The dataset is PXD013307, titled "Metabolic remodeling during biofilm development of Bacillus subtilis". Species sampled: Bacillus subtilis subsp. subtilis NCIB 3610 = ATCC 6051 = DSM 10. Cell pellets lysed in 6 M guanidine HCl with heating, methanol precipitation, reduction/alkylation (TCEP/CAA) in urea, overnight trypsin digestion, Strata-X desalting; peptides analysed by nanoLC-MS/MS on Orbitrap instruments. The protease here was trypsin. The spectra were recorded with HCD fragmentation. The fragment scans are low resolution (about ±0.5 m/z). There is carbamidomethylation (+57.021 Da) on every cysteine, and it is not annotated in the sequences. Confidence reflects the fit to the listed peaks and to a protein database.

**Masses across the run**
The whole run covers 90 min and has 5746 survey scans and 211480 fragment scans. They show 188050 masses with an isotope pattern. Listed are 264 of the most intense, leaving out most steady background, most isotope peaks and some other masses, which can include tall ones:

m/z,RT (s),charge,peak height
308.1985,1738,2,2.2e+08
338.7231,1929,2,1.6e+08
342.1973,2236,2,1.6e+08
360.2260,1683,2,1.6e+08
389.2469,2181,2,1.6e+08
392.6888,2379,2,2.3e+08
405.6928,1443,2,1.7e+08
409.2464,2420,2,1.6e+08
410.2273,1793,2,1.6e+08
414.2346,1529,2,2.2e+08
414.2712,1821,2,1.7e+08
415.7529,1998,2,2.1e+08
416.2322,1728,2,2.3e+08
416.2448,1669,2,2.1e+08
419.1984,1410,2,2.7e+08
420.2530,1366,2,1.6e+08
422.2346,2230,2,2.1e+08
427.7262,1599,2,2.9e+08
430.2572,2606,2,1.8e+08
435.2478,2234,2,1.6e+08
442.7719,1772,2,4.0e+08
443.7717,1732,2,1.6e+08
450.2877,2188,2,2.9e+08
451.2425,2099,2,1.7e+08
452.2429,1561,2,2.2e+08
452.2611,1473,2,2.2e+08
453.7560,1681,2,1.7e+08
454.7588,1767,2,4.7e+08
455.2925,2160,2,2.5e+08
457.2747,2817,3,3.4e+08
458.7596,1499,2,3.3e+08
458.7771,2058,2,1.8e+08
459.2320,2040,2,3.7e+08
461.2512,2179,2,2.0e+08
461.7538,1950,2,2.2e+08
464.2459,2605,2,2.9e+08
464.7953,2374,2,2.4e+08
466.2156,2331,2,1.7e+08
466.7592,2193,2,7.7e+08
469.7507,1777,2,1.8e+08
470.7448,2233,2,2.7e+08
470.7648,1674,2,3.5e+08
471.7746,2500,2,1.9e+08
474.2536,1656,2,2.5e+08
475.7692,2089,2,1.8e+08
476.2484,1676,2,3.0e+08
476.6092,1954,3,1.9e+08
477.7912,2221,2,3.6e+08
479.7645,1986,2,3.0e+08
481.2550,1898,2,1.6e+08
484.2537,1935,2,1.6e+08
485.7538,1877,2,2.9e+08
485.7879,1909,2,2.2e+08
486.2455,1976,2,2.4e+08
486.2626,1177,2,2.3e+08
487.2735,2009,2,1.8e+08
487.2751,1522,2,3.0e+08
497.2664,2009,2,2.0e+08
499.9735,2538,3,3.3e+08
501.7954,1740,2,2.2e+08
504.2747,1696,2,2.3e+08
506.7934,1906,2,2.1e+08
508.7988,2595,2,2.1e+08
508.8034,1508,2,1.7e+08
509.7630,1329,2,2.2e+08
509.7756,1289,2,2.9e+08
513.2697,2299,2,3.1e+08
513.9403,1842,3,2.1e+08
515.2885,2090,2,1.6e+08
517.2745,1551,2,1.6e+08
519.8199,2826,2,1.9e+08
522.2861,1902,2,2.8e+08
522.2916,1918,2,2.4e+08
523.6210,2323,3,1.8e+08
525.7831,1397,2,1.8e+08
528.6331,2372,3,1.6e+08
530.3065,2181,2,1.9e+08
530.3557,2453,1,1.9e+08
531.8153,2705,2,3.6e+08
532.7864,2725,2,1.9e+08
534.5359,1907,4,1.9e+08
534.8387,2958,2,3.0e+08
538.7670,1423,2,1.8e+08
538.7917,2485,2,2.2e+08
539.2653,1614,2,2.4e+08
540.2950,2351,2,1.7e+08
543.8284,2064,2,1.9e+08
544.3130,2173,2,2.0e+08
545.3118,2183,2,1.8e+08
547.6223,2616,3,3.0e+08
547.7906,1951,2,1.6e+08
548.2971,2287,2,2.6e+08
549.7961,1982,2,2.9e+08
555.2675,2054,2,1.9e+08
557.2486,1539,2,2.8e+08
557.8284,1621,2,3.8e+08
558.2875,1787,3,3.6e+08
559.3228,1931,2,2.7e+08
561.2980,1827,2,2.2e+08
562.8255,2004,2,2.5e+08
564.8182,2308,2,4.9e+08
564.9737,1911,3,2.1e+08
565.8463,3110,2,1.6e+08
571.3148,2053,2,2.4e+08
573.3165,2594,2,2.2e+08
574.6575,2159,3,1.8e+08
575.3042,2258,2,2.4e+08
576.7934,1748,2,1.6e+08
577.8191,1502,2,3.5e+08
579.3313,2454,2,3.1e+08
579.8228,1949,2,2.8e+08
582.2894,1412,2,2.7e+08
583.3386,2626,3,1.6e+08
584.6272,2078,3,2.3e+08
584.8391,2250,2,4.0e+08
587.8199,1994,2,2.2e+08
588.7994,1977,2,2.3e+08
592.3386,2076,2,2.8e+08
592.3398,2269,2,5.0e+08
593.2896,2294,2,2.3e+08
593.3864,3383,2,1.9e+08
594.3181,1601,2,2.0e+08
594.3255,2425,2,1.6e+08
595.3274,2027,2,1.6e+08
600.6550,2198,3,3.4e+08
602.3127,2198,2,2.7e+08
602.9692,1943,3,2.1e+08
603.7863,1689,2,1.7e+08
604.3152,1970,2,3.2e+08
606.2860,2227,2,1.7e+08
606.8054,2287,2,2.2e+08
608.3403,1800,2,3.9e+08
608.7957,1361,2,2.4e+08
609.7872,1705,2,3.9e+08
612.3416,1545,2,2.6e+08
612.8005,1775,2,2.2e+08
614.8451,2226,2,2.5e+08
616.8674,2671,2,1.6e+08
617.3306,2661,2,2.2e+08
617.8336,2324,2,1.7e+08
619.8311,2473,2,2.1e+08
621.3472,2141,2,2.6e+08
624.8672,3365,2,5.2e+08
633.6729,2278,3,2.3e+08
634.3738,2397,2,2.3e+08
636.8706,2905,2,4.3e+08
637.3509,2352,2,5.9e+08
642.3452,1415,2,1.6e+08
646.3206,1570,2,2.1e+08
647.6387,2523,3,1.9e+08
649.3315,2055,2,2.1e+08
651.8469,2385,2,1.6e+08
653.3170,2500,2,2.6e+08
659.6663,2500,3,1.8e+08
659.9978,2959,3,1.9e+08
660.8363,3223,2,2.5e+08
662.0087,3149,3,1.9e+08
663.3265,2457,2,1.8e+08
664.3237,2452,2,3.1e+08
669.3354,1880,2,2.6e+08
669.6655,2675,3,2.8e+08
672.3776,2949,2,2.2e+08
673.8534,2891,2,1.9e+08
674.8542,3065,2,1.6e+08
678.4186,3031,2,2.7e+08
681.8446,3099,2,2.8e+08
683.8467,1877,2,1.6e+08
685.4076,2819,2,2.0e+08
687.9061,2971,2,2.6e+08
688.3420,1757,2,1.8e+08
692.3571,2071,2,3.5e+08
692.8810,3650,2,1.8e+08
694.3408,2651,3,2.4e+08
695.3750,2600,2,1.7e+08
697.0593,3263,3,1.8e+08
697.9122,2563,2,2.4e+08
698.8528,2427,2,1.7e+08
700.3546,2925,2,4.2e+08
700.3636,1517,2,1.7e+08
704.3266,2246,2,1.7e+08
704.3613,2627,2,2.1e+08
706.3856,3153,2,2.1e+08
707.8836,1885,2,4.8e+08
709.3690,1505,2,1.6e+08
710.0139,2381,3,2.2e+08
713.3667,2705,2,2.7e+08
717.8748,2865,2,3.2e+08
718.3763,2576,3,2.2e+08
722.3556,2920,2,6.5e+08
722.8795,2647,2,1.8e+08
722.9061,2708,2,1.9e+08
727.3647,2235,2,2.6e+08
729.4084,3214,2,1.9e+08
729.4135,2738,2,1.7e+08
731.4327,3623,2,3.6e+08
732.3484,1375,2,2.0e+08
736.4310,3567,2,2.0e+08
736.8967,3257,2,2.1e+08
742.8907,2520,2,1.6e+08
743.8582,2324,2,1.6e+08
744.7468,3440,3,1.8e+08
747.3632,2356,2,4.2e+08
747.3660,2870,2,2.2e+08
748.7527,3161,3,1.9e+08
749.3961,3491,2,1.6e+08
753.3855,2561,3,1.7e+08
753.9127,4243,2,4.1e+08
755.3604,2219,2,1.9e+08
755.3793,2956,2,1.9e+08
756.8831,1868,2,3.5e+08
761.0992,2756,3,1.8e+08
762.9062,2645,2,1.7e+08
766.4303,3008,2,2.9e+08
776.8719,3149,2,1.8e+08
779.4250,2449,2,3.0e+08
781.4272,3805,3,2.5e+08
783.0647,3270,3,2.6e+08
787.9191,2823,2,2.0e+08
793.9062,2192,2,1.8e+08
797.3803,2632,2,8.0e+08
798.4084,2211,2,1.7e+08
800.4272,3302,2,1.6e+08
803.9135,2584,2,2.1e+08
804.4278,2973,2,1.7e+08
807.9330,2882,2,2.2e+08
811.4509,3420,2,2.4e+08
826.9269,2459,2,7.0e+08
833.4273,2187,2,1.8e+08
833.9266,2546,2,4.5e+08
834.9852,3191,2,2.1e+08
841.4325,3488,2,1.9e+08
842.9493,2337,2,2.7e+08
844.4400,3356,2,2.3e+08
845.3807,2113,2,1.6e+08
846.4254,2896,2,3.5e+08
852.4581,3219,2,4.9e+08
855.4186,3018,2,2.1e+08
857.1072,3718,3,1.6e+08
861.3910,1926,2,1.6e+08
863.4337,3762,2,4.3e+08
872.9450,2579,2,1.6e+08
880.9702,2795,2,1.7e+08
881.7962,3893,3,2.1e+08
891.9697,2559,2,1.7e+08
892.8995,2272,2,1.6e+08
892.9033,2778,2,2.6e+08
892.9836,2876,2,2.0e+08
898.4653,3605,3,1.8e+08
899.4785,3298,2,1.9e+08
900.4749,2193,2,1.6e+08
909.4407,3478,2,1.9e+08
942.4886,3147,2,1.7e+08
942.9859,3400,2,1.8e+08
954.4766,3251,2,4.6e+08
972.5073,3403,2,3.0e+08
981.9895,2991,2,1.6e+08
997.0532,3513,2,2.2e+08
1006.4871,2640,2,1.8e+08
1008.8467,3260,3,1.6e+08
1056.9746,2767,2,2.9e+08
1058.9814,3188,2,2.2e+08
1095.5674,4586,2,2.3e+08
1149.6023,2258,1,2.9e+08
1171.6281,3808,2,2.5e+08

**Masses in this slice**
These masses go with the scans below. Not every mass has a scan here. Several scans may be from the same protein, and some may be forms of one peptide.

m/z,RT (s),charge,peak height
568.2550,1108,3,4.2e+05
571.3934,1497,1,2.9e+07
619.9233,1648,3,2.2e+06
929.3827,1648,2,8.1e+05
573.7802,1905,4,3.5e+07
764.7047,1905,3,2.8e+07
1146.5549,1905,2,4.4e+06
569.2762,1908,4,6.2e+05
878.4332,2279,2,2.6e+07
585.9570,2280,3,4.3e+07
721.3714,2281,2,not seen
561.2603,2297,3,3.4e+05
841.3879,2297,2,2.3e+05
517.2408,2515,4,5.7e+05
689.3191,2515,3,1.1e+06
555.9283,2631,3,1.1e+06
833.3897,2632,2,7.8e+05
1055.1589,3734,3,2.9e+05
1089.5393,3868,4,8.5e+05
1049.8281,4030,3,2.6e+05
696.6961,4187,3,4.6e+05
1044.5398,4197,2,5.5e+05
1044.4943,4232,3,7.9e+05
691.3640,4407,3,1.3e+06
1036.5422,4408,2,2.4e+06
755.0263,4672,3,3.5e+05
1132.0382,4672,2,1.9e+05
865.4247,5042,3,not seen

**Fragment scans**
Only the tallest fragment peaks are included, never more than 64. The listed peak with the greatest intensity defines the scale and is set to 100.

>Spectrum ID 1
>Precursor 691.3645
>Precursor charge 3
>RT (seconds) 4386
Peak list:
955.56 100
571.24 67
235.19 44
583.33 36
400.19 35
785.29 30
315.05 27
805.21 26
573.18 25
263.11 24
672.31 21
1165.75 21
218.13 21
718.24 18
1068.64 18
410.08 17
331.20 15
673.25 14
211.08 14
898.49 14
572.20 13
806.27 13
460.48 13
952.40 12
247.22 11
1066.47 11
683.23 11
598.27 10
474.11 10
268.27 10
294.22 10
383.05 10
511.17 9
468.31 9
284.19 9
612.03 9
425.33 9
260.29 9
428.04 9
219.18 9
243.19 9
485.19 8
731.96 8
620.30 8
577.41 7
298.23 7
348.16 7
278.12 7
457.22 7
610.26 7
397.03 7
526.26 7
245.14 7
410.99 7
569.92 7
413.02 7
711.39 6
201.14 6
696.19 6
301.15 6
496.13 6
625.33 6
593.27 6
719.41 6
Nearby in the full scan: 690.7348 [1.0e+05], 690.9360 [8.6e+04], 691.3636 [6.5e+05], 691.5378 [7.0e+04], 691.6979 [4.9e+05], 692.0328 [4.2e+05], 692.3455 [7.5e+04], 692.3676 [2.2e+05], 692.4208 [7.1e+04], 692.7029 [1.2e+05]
Rank 1: YVFVTPLWNFSFPPVMK (99%)
What each peak is: {"235.19": "a2", "245.14": "b2-H2O", "263.11": "b2", "278.12": "y2", "410.08": "b3", "410.99": "b3+i", "457.22": "y4-NH3", "474.11": "y4", "571.24": "y5", "572.20": "y5+i", "610.26": "b5", "625.33": "b10-H2O²⁺", "683.23": "y11²⁺", "718.24": "y6", "719.41": "y6+i", "731.96": "y12²⁺", "805.21": "y7", "806.27": "y7+i", "952.40": "y8", "1066.47": "y9"}

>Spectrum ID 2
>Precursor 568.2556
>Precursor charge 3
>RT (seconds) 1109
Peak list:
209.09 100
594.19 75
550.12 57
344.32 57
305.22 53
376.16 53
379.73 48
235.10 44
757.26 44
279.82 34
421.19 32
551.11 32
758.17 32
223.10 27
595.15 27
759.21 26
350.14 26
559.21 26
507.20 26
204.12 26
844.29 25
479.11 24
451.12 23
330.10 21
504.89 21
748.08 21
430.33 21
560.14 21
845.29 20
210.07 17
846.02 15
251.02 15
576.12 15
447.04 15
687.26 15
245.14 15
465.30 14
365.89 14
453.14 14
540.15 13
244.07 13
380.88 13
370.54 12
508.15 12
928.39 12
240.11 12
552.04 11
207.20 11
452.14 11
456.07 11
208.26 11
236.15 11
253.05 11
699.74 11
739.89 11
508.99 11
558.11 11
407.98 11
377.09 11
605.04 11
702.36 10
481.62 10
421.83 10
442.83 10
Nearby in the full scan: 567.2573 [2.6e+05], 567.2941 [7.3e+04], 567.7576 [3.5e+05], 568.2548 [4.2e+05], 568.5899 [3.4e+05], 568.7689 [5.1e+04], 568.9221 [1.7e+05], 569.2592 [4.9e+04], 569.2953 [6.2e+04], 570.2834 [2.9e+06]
Rank 1: AHPHDEATSYSMATGK (99%)
What each peak is: {"204.12": "y2", "209.09": "b2", "279.82": "b5²⁺", "305.22": "y3", "344.32": "b6²⁺", "376.16": "y4", "377.09": "y4+i", "379.73": "b7²⁺", "421.19": "b8-H2O²⁺", "430.33": "b8²⁺", "507.20": "y5", "508.15": "y5+i", "540.15": "b5-H2O", "558.11": "b5", "594.19": "y6", "595.15": "y6+i", "687.26": "b6", "699.74": "b13²⁺ or y13²⁺", "757.26": "y7", "844.29": "y8"}

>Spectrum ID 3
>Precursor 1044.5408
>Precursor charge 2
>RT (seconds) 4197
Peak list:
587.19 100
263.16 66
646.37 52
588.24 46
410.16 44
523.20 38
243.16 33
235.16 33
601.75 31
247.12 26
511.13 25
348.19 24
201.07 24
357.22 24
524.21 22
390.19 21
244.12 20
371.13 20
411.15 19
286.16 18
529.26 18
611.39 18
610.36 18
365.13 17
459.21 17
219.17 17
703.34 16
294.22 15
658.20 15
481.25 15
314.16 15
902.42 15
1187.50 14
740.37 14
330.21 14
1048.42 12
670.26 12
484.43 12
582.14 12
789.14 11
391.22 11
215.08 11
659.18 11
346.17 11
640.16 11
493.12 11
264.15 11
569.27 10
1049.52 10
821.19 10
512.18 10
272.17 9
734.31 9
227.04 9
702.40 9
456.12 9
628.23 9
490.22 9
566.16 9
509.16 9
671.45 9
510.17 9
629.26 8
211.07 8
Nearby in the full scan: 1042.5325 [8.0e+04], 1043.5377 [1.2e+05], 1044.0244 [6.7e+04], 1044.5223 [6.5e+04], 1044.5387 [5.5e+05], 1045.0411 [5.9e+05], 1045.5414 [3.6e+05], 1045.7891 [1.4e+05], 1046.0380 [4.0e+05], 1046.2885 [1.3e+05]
Against scan 1, the neutral mass is about 16.00 Da heavier. The peaks in common include that scan's b2, b3 and b5. Moved by the same mass: scan 1's y2 to 294.22, y4 to 490.22, y5 to 587.19, y6 to 734.31.
Rank 1: YVFVTPLWNFSFPPVM(+15.99)K (99%)
What each peak is: {"235.16": "a2", "263.16": "b2", "294.22": "y2", "410.16": "b3", "481.25": "a4", "490.22": "y4", "509.16": "b4", "569.27": "y5-H2O", "587.19": "y5", "588.24": "y5+i", "610.36": "b5", "734.31": "y6"}

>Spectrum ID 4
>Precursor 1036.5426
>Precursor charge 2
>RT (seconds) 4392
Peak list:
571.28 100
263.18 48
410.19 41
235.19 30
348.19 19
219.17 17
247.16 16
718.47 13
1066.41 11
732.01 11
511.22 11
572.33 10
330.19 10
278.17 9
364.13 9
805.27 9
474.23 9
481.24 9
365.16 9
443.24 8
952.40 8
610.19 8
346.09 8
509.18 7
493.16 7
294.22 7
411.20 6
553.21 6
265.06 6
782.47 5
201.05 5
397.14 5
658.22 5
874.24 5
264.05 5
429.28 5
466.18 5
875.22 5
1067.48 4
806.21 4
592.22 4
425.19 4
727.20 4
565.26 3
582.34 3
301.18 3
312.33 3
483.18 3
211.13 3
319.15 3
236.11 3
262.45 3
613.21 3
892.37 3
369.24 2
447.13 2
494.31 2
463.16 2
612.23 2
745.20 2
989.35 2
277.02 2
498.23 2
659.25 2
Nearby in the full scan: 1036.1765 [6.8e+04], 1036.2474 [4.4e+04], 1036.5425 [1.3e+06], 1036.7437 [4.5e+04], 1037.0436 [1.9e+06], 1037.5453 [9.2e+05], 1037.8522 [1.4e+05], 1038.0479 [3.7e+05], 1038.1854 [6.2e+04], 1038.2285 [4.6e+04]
Same neutral mass as scan 1, in a different charge state and at about the same time. Recurring here: scan 1's y2, y4, y5, y6, y7, y8, y9 and y12²⁺.
Rank 1: YVFVTPLWNFSFPPVMK (99%)
What each peak is: {"235.19": "a2", "263.18": "b2", "278.17": "y2", "410.19": "b3", "411.20": "b3+i", "474.23": "y4", "481.24": "a4", "509.18": "b4", "553.21": "y5-H2O", "571.28": "y5", "572.33": "y5+i", "582.34": "a5", "592.22": "b5-H2O", "610.19": "b5", "718.47": "y6", "732.01": "y12²⁺", "782.47": "y13²⁺", "805.27": "y7", "806.21": "y7+i", "952.40": "y8", "1066.41": "y9", "1067.48": "y9+i"}

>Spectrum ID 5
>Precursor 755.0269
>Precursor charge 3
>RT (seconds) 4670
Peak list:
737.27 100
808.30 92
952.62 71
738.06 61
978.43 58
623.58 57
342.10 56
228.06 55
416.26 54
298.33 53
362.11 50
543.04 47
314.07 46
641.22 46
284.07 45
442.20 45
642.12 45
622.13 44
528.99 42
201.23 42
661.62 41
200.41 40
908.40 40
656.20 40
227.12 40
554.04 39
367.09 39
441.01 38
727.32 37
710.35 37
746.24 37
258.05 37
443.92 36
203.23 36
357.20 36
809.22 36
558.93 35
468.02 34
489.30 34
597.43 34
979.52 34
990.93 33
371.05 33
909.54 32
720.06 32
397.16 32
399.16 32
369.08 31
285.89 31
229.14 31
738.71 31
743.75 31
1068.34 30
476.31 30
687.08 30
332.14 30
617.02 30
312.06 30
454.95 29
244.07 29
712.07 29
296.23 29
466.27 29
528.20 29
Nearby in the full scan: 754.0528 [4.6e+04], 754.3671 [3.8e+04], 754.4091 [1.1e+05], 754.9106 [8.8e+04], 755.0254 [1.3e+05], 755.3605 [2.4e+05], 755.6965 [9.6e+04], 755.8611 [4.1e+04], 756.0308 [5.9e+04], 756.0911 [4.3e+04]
Rank 1: NLYGDMEEYAVAVADFLTNK (90%)
What each peak is: {"228.06": "b2", "244.07": "y2-NH3", "312.06": "y5²⁺", "362.11": "y3", "622.13": "y5", "656.20": "y12²⁺", "712.07": "y13-H2O²⁺", "737.27": "y6", "808.30": "y7", "809.22": "y7+i", "908.40": "y16²⁺", "978.43": "y9", "979.52": "y9+i"}

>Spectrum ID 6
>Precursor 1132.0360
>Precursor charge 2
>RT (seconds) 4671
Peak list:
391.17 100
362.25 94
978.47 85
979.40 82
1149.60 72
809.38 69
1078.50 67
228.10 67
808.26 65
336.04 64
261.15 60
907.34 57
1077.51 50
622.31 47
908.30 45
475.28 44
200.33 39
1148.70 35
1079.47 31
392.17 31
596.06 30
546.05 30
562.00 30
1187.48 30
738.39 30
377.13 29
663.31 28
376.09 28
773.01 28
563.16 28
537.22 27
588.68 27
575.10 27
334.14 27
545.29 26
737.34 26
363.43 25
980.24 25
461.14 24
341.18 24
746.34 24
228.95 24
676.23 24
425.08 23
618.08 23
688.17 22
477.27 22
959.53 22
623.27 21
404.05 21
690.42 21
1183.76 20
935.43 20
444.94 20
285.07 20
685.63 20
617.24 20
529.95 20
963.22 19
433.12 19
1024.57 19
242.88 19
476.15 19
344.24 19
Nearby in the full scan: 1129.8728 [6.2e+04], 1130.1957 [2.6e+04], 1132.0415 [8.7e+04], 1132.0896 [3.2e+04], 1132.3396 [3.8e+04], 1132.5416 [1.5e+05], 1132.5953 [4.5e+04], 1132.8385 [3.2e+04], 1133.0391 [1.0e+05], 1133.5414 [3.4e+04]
Same neutral mass as scan 5, in a different charge state and at about the same time. The peaks in common include scan 5's b2, y3, y5, y6, y7 and y9.
Rank 1: NLYGDMEEYAVAVADFLTNK (99%)
What each peak is: {"228.10": "b2", "261.15": "y2", "362.25": "y3", "363.43": "y3+i", "391.17": "b3", "392.17": "b3+i", "475.28": "y4", "476.15": "y4+i", "545.29": "b5-H2O", "622.31": "y5", "623.27": "y5+i", "676.23": "b6-H2O", "737.34": "y6", "808.26": "y7", "907.34": "y8", "978.47": "y9", "1077.51": "y10", "1148.70": "y11"}

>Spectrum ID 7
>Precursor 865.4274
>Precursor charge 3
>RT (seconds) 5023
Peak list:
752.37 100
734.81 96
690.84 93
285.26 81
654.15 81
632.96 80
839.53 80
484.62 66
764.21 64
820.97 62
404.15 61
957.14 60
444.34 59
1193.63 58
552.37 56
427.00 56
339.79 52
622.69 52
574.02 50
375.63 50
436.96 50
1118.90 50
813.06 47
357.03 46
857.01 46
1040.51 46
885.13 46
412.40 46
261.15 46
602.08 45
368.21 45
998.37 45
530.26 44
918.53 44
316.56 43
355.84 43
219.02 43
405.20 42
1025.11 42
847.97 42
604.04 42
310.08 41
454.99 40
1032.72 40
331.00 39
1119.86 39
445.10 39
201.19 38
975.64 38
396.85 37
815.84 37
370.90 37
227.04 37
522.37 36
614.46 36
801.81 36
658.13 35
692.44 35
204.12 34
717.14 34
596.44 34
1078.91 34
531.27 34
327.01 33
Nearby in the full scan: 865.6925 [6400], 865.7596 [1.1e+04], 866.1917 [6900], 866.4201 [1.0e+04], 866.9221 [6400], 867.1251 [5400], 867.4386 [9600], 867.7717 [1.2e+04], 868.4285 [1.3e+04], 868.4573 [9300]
Rank 1: no peptide assigned

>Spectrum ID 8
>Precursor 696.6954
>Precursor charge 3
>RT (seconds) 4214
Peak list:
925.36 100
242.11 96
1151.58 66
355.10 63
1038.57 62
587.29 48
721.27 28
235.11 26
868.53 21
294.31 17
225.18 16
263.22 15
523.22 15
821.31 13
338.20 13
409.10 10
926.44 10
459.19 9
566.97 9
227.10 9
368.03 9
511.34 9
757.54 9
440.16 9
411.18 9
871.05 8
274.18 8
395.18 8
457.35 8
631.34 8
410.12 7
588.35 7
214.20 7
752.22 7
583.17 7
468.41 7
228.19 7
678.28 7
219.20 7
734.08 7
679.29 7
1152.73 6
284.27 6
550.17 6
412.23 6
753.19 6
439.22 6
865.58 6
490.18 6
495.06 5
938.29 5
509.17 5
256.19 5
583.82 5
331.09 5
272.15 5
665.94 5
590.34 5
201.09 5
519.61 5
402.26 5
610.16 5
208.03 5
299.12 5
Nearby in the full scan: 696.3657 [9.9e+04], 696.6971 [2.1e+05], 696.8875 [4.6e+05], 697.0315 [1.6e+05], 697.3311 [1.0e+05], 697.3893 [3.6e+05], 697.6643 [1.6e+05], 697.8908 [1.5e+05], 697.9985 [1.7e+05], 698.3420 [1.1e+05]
Same neutral mass as scan 3, at another charge and at about the same time. Shared peaks include scan 3's b2, b4, y4 and y5.
Rank 1: YVFVTPLWNFSFPPVM(+15.99)K (90%)
What each peak is: {"235.11": "a2", "263.22": "b2", "294.31": "y2 or y5²⁺", "368.03": "y6²⁺", "411.18": "y7²⁺ or b7²⁺", "490.18": "y4", "509.17": "b4", "587.29": "y5", "588.35": "y5+i", "821.31": "y7"}

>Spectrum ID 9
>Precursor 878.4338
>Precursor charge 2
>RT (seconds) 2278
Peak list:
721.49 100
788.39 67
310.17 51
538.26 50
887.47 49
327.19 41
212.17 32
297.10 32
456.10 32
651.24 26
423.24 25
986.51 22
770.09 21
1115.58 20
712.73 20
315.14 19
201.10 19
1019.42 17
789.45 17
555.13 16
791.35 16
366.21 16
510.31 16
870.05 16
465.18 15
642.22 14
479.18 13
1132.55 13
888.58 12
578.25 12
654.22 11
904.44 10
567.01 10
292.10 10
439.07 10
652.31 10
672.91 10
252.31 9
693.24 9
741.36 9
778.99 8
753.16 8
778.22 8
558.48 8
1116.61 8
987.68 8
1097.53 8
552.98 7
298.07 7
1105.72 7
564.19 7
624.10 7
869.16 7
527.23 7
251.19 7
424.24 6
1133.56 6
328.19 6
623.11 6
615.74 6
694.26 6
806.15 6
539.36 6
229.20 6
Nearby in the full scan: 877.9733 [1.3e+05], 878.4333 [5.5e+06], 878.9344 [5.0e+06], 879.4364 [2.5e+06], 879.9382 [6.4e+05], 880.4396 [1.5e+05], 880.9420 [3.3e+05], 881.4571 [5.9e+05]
Rank 1: EANPNDEVVHIDLYK (99%)
What each peak is: {"201.10": "b2", "292.10": "y2-H2O", "297.10": "b3-H2O", "310.17": "y2", "315.14": "b3", "423.24": "y3", "424.24": "y3+i", "538.26": "y4", "539.36": "y4+i", "558.48": "y9²⁺", "615.74": "y10²⁺", "623.11": "b6-H2O", "624.10": "b6-NH3", "651.24": "y5", "652.31": "y5+i", "672.91": "y11²⁺", "721.49": "y12²⁺", "753.16": "b7-NH3", "788.39": "y6", "789.45": "y6+i", "887.47": "y7", "888.58": "y7+i", "986.51": "y8", "987.68": "y8+i", "1097.53": "y9-H2O", "1115.58": "y9", "1116.61": "y9+i"}

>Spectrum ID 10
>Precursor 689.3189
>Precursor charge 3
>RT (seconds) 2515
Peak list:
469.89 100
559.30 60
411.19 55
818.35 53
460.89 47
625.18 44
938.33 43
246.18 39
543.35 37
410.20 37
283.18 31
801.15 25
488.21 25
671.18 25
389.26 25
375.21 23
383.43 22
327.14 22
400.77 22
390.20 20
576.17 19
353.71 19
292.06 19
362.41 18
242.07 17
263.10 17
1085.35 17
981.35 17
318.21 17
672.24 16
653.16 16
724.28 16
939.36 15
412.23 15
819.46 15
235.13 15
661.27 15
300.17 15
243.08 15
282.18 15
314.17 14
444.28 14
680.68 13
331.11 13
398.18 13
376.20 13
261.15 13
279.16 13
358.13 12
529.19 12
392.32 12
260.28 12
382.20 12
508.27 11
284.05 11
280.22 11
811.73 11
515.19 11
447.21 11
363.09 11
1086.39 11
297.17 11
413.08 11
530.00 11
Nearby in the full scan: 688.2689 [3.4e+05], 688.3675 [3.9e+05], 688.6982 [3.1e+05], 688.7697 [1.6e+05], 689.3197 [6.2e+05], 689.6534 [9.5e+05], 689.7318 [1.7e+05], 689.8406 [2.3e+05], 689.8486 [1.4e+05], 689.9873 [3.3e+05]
Rank 1: EDRHDAVDFYQMAIEAR (99%)
What each peak is: {"246.18": "y2", "327.14": "b5²⁺", "358.13": "y3-NH3", "375.21": "y3", "410.20": "y7²⁺", "469.89": "b8²⁺", "488.21": "y4", "543.35": "b9²⁺", "559.30": "y5", "625.18": "b10²⁺ or a5", "653.16": "b5", "724.28": "b6", "818.35": "y7", "819.46": "y7+i", "938.33": "b8", "939.36": "b8+i", "981.35": "y8", "1085.35": "b9", "1086.39": "b9+i"}

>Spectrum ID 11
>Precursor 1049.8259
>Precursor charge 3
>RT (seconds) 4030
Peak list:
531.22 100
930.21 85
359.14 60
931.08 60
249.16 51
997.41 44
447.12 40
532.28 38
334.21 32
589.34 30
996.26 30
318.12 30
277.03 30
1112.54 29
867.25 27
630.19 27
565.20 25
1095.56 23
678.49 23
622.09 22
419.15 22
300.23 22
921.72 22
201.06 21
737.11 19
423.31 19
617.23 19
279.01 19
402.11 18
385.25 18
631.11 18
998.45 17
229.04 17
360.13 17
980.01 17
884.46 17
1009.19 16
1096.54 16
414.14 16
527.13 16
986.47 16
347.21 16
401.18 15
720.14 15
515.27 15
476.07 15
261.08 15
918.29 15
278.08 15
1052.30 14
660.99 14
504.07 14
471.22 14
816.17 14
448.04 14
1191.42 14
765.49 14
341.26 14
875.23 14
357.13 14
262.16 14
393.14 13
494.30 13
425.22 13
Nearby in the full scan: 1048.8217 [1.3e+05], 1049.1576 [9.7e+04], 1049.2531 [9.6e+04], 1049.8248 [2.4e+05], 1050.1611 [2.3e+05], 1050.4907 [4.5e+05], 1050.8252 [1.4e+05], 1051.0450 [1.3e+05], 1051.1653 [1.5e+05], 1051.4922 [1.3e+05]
Rank 1: YIGIMM(+15.99)NFFGVPSFDGIFVEGHNAEPDK (60%); else YIGIM(+15.99)MNFFGVPSFDGIFVEGHNAEPDK (25%)
What each peak is, taking the likeliest candidate: {"249.16": "a2", "277.03": "b2", "334.21": "b3", "359.14": "y3", "360.13": "y3+i", "447.12": "b4", "448.04": "b4+i", "678.49": "y12²⁺", "867.25": "y8", "930.21": "y17²⁺", "986.47": "b8", "996.26": "y9", "1095.56": "y10", "1096.54": "y10+i"}

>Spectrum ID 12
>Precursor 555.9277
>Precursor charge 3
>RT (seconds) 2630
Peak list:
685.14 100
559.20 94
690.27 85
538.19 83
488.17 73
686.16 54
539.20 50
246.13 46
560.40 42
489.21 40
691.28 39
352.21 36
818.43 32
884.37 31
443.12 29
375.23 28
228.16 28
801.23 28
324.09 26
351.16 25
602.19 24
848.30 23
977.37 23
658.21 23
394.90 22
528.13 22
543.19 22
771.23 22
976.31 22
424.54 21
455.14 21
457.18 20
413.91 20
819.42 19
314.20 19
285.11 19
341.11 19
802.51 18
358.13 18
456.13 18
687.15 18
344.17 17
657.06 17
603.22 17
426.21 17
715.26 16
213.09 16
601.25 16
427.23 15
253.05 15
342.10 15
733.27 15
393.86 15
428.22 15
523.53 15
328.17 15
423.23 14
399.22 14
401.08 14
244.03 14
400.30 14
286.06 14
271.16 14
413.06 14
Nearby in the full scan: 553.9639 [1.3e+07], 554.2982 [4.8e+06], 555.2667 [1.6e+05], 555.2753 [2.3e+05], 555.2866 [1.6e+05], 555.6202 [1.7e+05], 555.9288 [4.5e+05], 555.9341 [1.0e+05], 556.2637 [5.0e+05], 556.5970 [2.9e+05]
Compared with scan 10, the neutral mass is about 400.17 Da lighter. The peaks in common include that scan's y2, y3, y4, y5 and y7. Moved by the same mass: scan 10's b5 to 253.05 (b2 here), b6 to 324.09 (b3 here), b8 to 538.19 (b5 here), b9 to 685.14 (b6 here).
Rank 1: HDAVDFYQMAIEAR (99%)
What each peak is: {"246.13": "y2", "253.05": "b2", "324.09": "b3", "358.13": "y3-NH3", "375.23": "y3", "423.23": "b4", "424.54": "b7²⁺", "488.17": "y4", "538.19": "b5", "559.20": "y5", "685.14": "b6", "686.16": "b6+i", "690.27": "y6", "691.28": "y6+i", "818.43": "y7", "819.42": "y7+i", "848.30": "b7", "976.31": "b8"}

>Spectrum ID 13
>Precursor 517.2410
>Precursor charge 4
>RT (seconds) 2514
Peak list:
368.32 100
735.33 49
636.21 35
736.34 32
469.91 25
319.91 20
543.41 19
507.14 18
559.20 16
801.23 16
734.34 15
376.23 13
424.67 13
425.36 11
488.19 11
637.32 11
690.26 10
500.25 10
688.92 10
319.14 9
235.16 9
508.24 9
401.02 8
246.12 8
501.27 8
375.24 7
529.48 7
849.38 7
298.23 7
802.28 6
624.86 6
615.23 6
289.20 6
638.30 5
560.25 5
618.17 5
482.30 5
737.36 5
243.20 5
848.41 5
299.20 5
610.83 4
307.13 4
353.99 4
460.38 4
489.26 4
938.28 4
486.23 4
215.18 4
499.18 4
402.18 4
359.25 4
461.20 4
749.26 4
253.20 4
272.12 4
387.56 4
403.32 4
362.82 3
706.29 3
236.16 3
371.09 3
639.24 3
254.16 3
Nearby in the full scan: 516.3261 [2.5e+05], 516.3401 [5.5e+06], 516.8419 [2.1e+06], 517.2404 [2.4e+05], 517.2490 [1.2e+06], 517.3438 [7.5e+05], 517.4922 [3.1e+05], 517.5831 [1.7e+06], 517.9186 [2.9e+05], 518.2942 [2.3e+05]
Same neutral mass as scan 10, at another charge and at about the same time. Shared peaks include scan 10's b8, b8²⁺, b9²⁺, y2, y3, y4 and y5.
Rank 1: EDRHDAVDFYQMAIEAR (99%)
What each peak is: {"246.12": "y2", "375.24": "y3", "401.02": "b3", "469.91": "b8²⁺", "488.19": "y4", "489.26": "y4+i", "543.41": "b9²⁺", "559.20": "y5", "560.25": "y5+i", "636.21": "b5-NH3", "637.32": "b5-NH3+i", "688.92": "b11²⁺", "690.26": "y6", "706.29": "b6-H2O", "801.23": "y7-NH3", "802.28": "y7-NH3+i", "938.28": "b8"}

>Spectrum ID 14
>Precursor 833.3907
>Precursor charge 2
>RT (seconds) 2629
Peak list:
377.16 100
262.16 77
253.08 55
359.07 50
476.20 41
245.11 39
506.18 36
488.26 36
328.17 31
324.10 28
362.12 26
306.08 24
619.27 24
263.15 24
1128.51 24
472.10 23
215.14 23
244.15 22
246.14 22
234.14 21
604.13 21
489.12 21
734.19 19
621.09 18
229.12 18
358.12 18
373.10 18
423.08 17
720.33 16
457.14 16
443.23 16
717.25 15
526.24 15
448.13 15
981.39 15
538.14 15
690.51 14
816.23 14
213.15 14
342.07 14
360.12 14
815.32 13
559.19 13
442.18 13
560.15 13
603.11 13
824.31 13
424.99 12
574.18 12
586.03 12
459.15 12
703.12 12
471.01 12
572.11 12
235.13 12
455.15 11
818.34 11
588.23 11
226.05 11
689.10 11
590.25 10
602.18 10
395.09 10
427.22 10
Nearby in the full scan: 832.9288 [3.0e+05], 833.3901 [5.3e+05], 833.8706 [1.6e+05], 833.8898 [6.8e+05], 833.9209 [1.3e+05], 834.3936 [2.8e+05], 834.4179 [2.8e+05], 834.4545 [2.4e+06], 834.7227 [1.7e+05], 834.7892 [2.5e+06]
Same neutral mass as scan 12, in a different charge state and at about the same time. Recurring here: scan 12's b2, b3, b4, b5, y2, y4, y5 and y7.
Rank 1: HDAVDFYQMAIEAR (99%)
What each peak is: {"229.12": "y2-NH3", "246.14": "y2", "253.08": "b2", "306.08": "b3-H2O", "324.10": "b3", "358.12": "y3-NH3", "423.08": "b4", "488.26": "y4", "538.14": "b5", "559.19": "y5", "818.34": "y7", "824.31": "parent-H2O²⁺", "981.39": "y8", "1128.51": "y9"}

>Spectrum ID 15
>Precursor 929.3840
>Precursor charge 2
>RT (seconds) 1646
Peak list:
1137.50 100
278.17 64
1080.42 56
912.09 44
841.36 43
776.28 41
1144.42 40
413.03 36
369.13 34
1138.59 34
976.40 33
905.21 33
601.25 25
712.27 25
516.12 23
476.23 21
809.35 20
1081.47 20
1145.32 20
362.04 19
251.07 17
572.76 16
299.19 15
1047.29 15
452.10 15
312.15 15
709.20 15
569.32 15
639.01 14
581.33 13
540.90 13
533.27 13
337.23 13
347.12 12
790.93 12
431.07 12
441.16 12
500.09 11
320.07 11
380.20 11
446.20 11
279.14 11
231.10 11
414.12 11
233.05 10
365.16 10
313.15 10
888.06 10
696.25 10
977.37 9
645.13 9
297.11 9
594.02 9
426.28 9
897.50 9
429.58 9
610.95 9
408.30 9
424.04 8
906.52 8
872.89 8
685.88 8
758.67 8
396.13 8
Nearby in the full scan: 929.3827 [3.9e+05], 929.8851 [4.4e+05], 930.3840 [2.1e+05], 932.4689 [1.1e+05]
Rank 1: GGYYSEGPAAEMEM(+15.99)GHR (90%); else GGYYSEGPAAEM(+15.99)EMGHR (10%)
What each peak is, taking the likeliest candidate: {"278.17": "b3", "312.15": "y2", "369.13": "y3", "413.03": "a4", "441.16": "b4", "500.09": "a5", "516.12": "y4", "572.76": "y10²⁺", "601.25": "y11²⁺", "645.13": "y5", "696.25": "b7-H2O", "709.20": "y13²⁺", "776.28": "y6", "790.93": "y14²⁺", "905.21": "y7", "976.40": "y8", "977.37": "y8+i", "1047.29": "y9", "1144.42": "y10", "1145.32": "y10+i"}

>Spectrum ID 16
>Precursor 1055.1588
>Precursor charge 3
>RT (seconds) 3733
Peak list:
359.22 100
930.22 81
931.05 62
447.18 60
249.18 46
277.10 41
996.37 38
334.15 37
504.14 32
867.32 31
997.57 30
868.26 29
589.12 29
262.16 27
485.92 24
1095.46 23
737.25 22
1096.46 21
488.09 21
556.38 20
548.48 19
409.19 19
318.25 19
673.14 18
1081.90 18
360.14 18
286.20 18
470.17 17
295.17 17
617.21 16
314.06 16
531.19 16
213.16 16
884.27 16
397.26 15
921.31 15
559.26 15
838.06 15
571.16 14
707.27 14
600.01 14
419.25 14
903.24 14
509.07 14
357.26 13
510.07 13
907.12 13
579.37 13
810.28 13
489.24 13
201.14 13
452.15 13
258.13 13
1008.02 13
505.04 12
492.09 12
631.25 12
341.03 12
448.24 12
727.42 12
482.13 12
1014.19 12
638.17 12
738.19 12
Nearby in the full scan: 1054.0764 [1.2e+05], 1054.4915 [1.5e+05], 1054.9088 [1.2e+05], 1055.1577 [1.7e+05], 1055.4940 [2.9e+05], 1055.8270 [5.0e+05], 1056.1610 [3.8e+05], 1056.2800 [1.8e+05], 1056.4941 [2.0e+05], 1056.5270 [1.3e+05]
Rank 1: YIGIM(+15.99)M(+15.99)NFFGVPSFDGIFVEGHNAEPDK (99%)
What each peak is: {"249.18": "a2", "262.16": "y2", "277.10": "b2", "334.15": "b3", "359.22": "y3", "360.14": "y3+i", "447.18": "b4", "448.24": "b4+i", "470.17": "y4-H2O", "488.09": "y4", "559.26": "y5", "673.14": "y6", "810.28": "y7", "838.06": "y15²⁺", "867.32": "y8", "930.22": "y17²⁺", "996.37": "y9", "1008.02": "y19²⁺", "1095.46": "y10"}

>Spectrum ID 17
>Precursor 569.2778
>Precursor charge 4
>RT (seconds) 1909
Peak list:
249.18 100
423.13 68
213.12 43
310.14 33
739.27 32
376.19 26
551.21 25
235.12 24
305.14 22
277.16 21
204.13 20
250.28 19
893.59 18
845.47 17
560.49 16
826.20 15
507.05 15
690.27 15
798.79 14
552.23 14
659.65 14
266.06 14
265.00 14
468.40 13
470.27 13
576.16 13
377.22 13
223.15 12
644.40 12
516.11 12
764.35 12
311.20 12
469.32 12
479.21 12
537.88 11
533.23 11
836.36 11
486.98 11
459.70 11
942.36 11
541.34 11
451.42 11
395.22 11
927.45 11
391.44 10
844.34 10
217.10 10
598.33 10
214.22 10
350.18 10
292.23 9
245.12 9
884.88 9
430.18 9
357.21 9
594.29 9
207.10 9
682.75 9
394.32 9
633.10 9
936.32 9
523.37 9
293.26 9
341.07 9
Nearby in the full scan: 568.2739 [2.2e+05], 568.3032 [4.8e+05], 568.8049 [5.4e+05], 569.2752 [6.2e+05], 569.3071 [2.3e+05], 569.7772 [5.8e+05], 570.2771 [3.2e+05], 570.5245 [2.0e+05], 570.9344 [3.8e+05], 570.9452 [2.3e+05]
Rank 1: no reliable match

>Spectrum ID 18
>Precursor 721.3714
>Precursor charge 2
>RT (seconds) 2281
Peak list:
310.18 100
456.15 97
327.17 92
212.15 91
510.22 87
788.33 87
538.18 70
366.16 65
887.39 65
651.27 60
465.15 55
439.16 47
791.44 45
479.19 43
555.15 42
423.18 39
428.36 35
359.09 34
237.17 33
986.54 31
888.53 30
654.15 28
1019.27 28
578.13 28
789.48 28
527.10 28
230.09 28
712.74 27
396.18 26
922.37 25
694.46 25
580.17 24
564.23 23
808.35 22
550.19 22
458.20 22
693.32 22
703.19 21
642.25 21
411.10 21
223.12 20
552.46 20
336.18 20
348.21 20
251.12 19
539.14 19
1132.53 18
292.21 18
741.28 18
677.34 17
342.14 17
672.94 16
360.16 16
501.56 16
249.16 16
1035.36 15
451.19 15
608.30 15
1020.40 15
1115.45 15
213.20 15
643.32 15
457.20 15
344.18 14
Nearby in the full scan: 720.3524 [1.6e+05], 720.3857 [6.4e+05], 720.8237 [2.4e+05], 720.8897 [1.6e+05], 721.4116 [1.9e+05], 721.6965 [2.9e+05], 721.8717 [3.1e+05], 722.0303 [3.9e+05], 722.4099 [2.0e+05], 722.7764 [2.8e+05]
Relative to scan 9, the neutral mass is about 314.12 Da lighter. Shared peaks include that scan's y2, y3, y4, y5, y6, y7, y8 and y11²⁺.
Rank 1: PNDEVVHIDLYK (99%)
What each peak is: {"212.15": "b2", "310.18": "y2", "327.17": "b3", "423.18": "y3", "439.16": "b4-NH3", "456.15": "b4", "457.20": "b4+i", "510.22": "b9²⁺", "527.10": "a5", "538.18": "y4", "539.14": "y4+i", "555.15": "b5", "651.27": "y5", "654.15": "b6", "672.94": "y11²⁺", "788.33": "y6", "789.48": "y6+i", "791.44": "b7", "887.39": "y7", "888.53": "y7+i", "986.54": "y8", "1019.27": "b9", "1020.40": "b9+i", "1115.45": "y9 or b10-NH3", "1132.53": "b10"}

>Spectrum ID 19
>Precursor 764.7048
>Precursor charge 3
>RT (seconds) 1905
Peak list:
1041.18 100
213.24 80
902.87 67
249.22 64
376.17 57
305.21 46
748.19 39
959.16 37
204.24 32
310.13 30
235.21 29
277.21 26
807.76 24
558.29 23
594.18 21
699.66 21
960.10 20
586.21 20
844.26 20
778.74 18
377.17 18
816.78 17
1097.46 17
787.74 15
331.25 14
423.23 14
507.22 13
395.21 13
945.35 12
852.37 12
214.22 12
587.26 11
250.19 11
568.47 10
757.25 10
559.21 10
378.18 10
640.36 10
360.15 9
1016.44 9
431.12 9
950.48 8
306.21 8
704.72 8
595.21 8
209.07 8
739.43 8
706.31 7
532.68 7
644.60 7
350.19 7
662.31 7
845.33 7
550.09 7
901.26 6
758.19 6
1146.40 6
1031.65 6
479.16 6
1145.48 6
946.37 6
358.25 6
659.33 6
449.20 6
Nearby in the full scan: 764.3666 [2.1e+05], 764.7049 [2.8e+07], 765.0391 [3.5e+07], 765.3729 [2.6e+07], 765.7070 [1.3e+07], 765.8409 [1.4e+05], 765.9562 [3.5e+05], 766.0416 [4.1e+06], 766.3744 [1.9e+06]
Compared with scan 2, the neutral mass is about 589.35 Da heavier. Recurring here: that scan's y2, y3, y5, y6, y7 and y8.
Rank 1: VLYITAHPHDEATSYSMATGK (99%)
What each peak is: {"204.24": "y2", "213.24": "b2", "305.21": "y3", "376.17": "y4 or b3", "507.22": "y5", "568.47": "y16³⁺", "594.18": "y6", "595.21": "y6+i", "699.66": "y13²⁺", "748.19": "y14²⁺", "757.25": "y7", "758.19": "y7+i", "816.78": "y15²⁺", "844.26": "y8", "845.33": "y8+i", "852.37": "y16²⁺", "902.87": "y17²⁺", "945.35": "y9", "946.37": "y9+i", "959.16": "b17²⁺ or y18²⁺", "1016.44": "y10", "1031.65": "y19-H2O²⁺", "1097.46": "y20²⁺", "1145.48": "y11"}

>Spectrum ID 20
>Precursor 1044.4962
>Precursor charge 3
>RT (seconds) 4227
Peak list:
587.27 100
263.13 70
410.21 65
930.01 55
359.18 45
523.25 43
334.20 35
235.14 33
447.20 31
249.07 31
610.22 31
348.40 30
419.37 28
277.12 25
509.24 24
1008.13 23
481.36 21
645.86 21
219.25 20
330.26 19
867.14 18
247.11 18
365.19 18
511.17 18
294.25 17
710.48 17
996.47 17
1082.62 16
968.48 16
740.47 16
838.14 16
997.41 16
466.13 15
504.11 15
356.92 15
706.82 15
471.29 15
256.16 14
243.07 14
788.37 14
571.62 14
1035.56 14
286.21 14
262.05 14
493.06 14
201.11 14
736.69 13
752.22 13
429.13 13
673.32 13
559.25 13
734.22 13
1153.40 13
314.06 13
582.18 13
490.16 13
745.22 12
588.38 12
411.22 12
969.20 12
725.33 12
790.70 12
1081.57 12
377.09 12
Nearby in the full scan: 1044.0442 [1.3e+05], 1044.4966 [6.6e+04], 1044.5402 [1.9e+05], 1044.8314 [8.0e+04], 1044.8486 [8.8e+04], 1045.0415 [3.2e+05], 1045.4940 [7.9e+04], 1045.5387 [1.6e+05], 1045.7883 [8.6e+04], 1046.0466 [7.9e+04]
Relative to scan 16, the neutral mass is about 31.99 Da lighter. Recurring here: that scan's y2, y3, y5, y6, y9, y15²⁺, y17²⁺ and y19²⁺.
Rank 1: YIGIMMNFFGVPSFDGIFVEGHNAEPDK (99%)
What each peak is: {"249.07": "a2", "262.05": "y2", "277.12": "b2", "334.20": "b3", "359.18": "y3", "447.20": "b4", "559.25": "y5", "673.32": "y6", "706.82": "y13²⁺", "838.14": "y15²⁺", "930.01": "y17²⁺", "996.47": "y9", "1008.13": "y19²⁺", "1081.57": "y20²⁺"}

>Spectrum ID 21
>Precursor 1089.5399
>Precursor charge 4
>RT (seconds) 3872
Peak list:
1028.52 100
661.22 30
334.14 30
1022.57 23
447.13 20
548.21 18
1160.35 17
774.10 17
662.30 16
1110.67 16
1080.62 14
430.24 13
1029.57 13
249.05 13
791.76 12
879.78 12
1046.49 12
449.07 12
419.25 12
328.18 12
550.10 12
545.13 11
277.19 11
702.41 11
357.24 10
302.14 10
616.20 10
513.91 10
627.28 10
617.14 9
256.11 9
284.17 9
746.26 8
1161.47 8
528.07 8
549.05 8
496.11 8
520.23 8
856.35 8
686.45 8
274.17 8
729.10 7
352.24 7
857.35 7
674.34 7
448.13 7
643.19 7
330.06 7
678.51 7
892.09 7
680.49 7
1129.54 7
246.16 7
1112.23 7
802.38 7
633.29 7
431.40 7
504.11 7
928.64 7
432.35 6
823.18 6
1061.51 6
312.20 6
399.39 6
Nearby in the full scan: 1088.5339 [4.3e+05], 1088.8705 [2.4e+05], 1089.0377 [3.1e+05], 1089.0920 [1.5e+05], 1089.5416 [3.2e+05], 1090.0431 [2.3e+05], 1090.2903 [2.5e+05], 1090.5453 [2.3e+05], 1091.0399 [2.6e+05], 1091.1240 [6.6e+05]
Compared with scan 20, the neutral mass is about 1223.66 Da heavier. Recurring here: that scan's b2, b3 and b4.
Rank 1: YIGIMMNFFGVPSFDGIFVEGHNAEPDKAQQIKEDAIAR (99%)
What each peak is: {"246.16": "y2", "249.05": "a2", "277.19": "b2", "334.14": "b3", "419.25": "a4", "430.24": "y4", "447.13": "b4", "448.13": "b4+i", "545.13": "y5", "674.34": "y6", "802.38": "y7", "856.35": "y15²⁺", "892.09": "y16²⁺", "1028.52": "y28³⁺", "1046.49": "y19²⁺", "1110.67": "y20²⁺", "1160.35": "y21²⁺"}

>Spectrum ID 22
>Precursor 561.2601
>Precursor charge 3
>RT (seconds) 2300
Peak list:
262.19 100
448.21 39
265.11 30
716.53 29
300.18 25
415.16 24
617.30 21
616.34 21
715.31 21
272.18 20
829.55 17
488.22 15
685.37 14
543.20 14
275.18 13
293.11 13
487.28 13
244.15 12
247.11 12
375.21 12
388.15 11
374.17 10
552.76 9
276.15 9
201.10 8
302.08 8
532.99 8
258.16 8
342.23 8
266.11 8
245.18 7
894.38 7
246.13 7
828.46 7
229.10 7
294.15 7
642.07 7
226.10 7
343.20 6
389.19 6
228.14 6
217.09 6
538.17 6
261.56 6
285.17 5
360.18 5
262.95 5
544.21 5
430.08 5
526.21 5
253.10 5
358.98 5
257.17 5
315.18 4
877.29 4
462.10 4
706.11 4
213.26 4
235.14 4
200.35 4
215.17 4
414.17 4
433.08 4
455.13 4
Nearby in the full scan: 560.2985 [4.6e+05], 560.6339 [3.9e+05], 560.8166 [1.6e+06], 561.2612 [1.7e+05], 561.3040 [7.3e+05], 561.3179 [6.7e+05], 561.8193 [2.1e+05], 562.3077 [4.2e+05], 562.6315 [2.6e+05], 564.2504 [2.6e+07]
Relative to scan 14, this peptide measures about 15.99 Da heavier. Shared peaks include scan 14's b2, b5 and y4.
Rank 1: HDAVDFYQM(+15.99)AIEAR (90%)
What each peak is: {"228.14": "y2-H2O", "235.14": "b2-H2O", "253.10": "b2", "375.21": "y3", "488.22": "y4", "538.17": "b5", "685.37": "b6", "715.31": "y12²⁺"}

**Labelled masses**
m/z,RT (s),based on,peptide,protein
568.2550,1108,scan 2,AHPHDEATSYSMATGK,azoR2
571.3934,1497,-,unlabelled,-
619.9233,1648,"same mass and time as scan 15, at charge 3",GGYYSEGPAAEMEM(+15.99)GHR (site uncertain),azoR2
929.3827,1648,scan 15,GGYYSEGPAAEMEM(+15.99)GHR (site uncertain),azoR2
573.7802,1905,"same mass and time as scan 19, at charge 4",VLYITAHPHDEATSYSMATGK,azoR2
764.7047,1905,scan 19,VLYITAHPHDEATSYSMATGK,azoR2
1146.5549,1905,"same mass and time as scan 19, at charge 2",VLYITAHPHDEATSYSMATGK,azoR2
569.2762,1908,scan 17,unlabelled,-
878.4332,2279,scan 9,EANPNDEVVHIDLYK,azoR2
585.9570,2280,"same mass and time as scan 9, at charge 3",EANPNDEVVHIDLYK,azoR2
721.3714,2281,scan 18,PNDEVVHIDLYK,azoR2
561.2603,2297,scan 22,HDAVDFYQM(+15.99)AIEAR,rapP
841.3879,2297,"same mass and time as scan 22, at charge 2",HDAVDFYQM(+15.99)AIEAR,rapP
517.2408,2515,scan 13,EDRHDAVDFYQMAIEAR,rapP
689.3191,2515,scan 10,EDRHDAVDFYQMAIEAR,rapP
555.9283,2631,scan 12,HDAVDFYQMAIEAR,rapP
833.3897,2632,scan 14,HDAVDFYQMAIEAR,rapP
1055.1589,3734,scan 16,YIGIM(+15.99)M(+15.99)NFFGVPSFDGIFVEGHNAEPDK,azoR2
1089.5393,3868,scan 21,YIGIMMNFFGVPSFDGIFVEGHNAEPDKAQQIKEDAIAR,azoR2
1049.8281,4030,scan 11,YIGIMM(+15.99)NFFGVPSFDGIFVEGHNAEPDK (site uncertain),azoR2
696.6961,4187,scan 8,YVFVTPLWNFSFPPVM(+15.99)K,azoR2
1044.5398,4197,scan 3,YVFVTPLWNFSFPPVM(+15.99)K,azoR2
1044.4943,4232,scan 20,YIGIMMNFFGVPSFDGIFVEGHNAEPDK,azoR2
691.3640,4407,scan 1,YVFVTPLWNFSFPPVMK,azoR2
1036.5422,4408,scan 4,YVFVTPLWNFSFPPVMK,azoR2
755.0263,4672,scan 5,NLYGDMEEYAVAVADFLTNK,rapP
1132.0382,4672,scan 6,NLYGDMEEYAVAVADFLTNK,rapP
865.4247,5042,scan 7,unlabelled,-

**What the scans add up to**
- Scans 1, 2, 3, 4, 8, 9, 11, 15, 16, 18, 19, 20 and 21: 8 peptides of FMN-dependent NADH:quinone oxidoreductase 2 (azoR2, O32224). These scans cover residues 4-24, 32-46, 96-112 and 148-203 of its 211 residues.
- Scans 5, 6, 10, 12, 13, 14 and 22: 3 peptides of Rap phosphatase (rapP, R9RWQ9). These scans cover residues 338-374 of its 387 residues.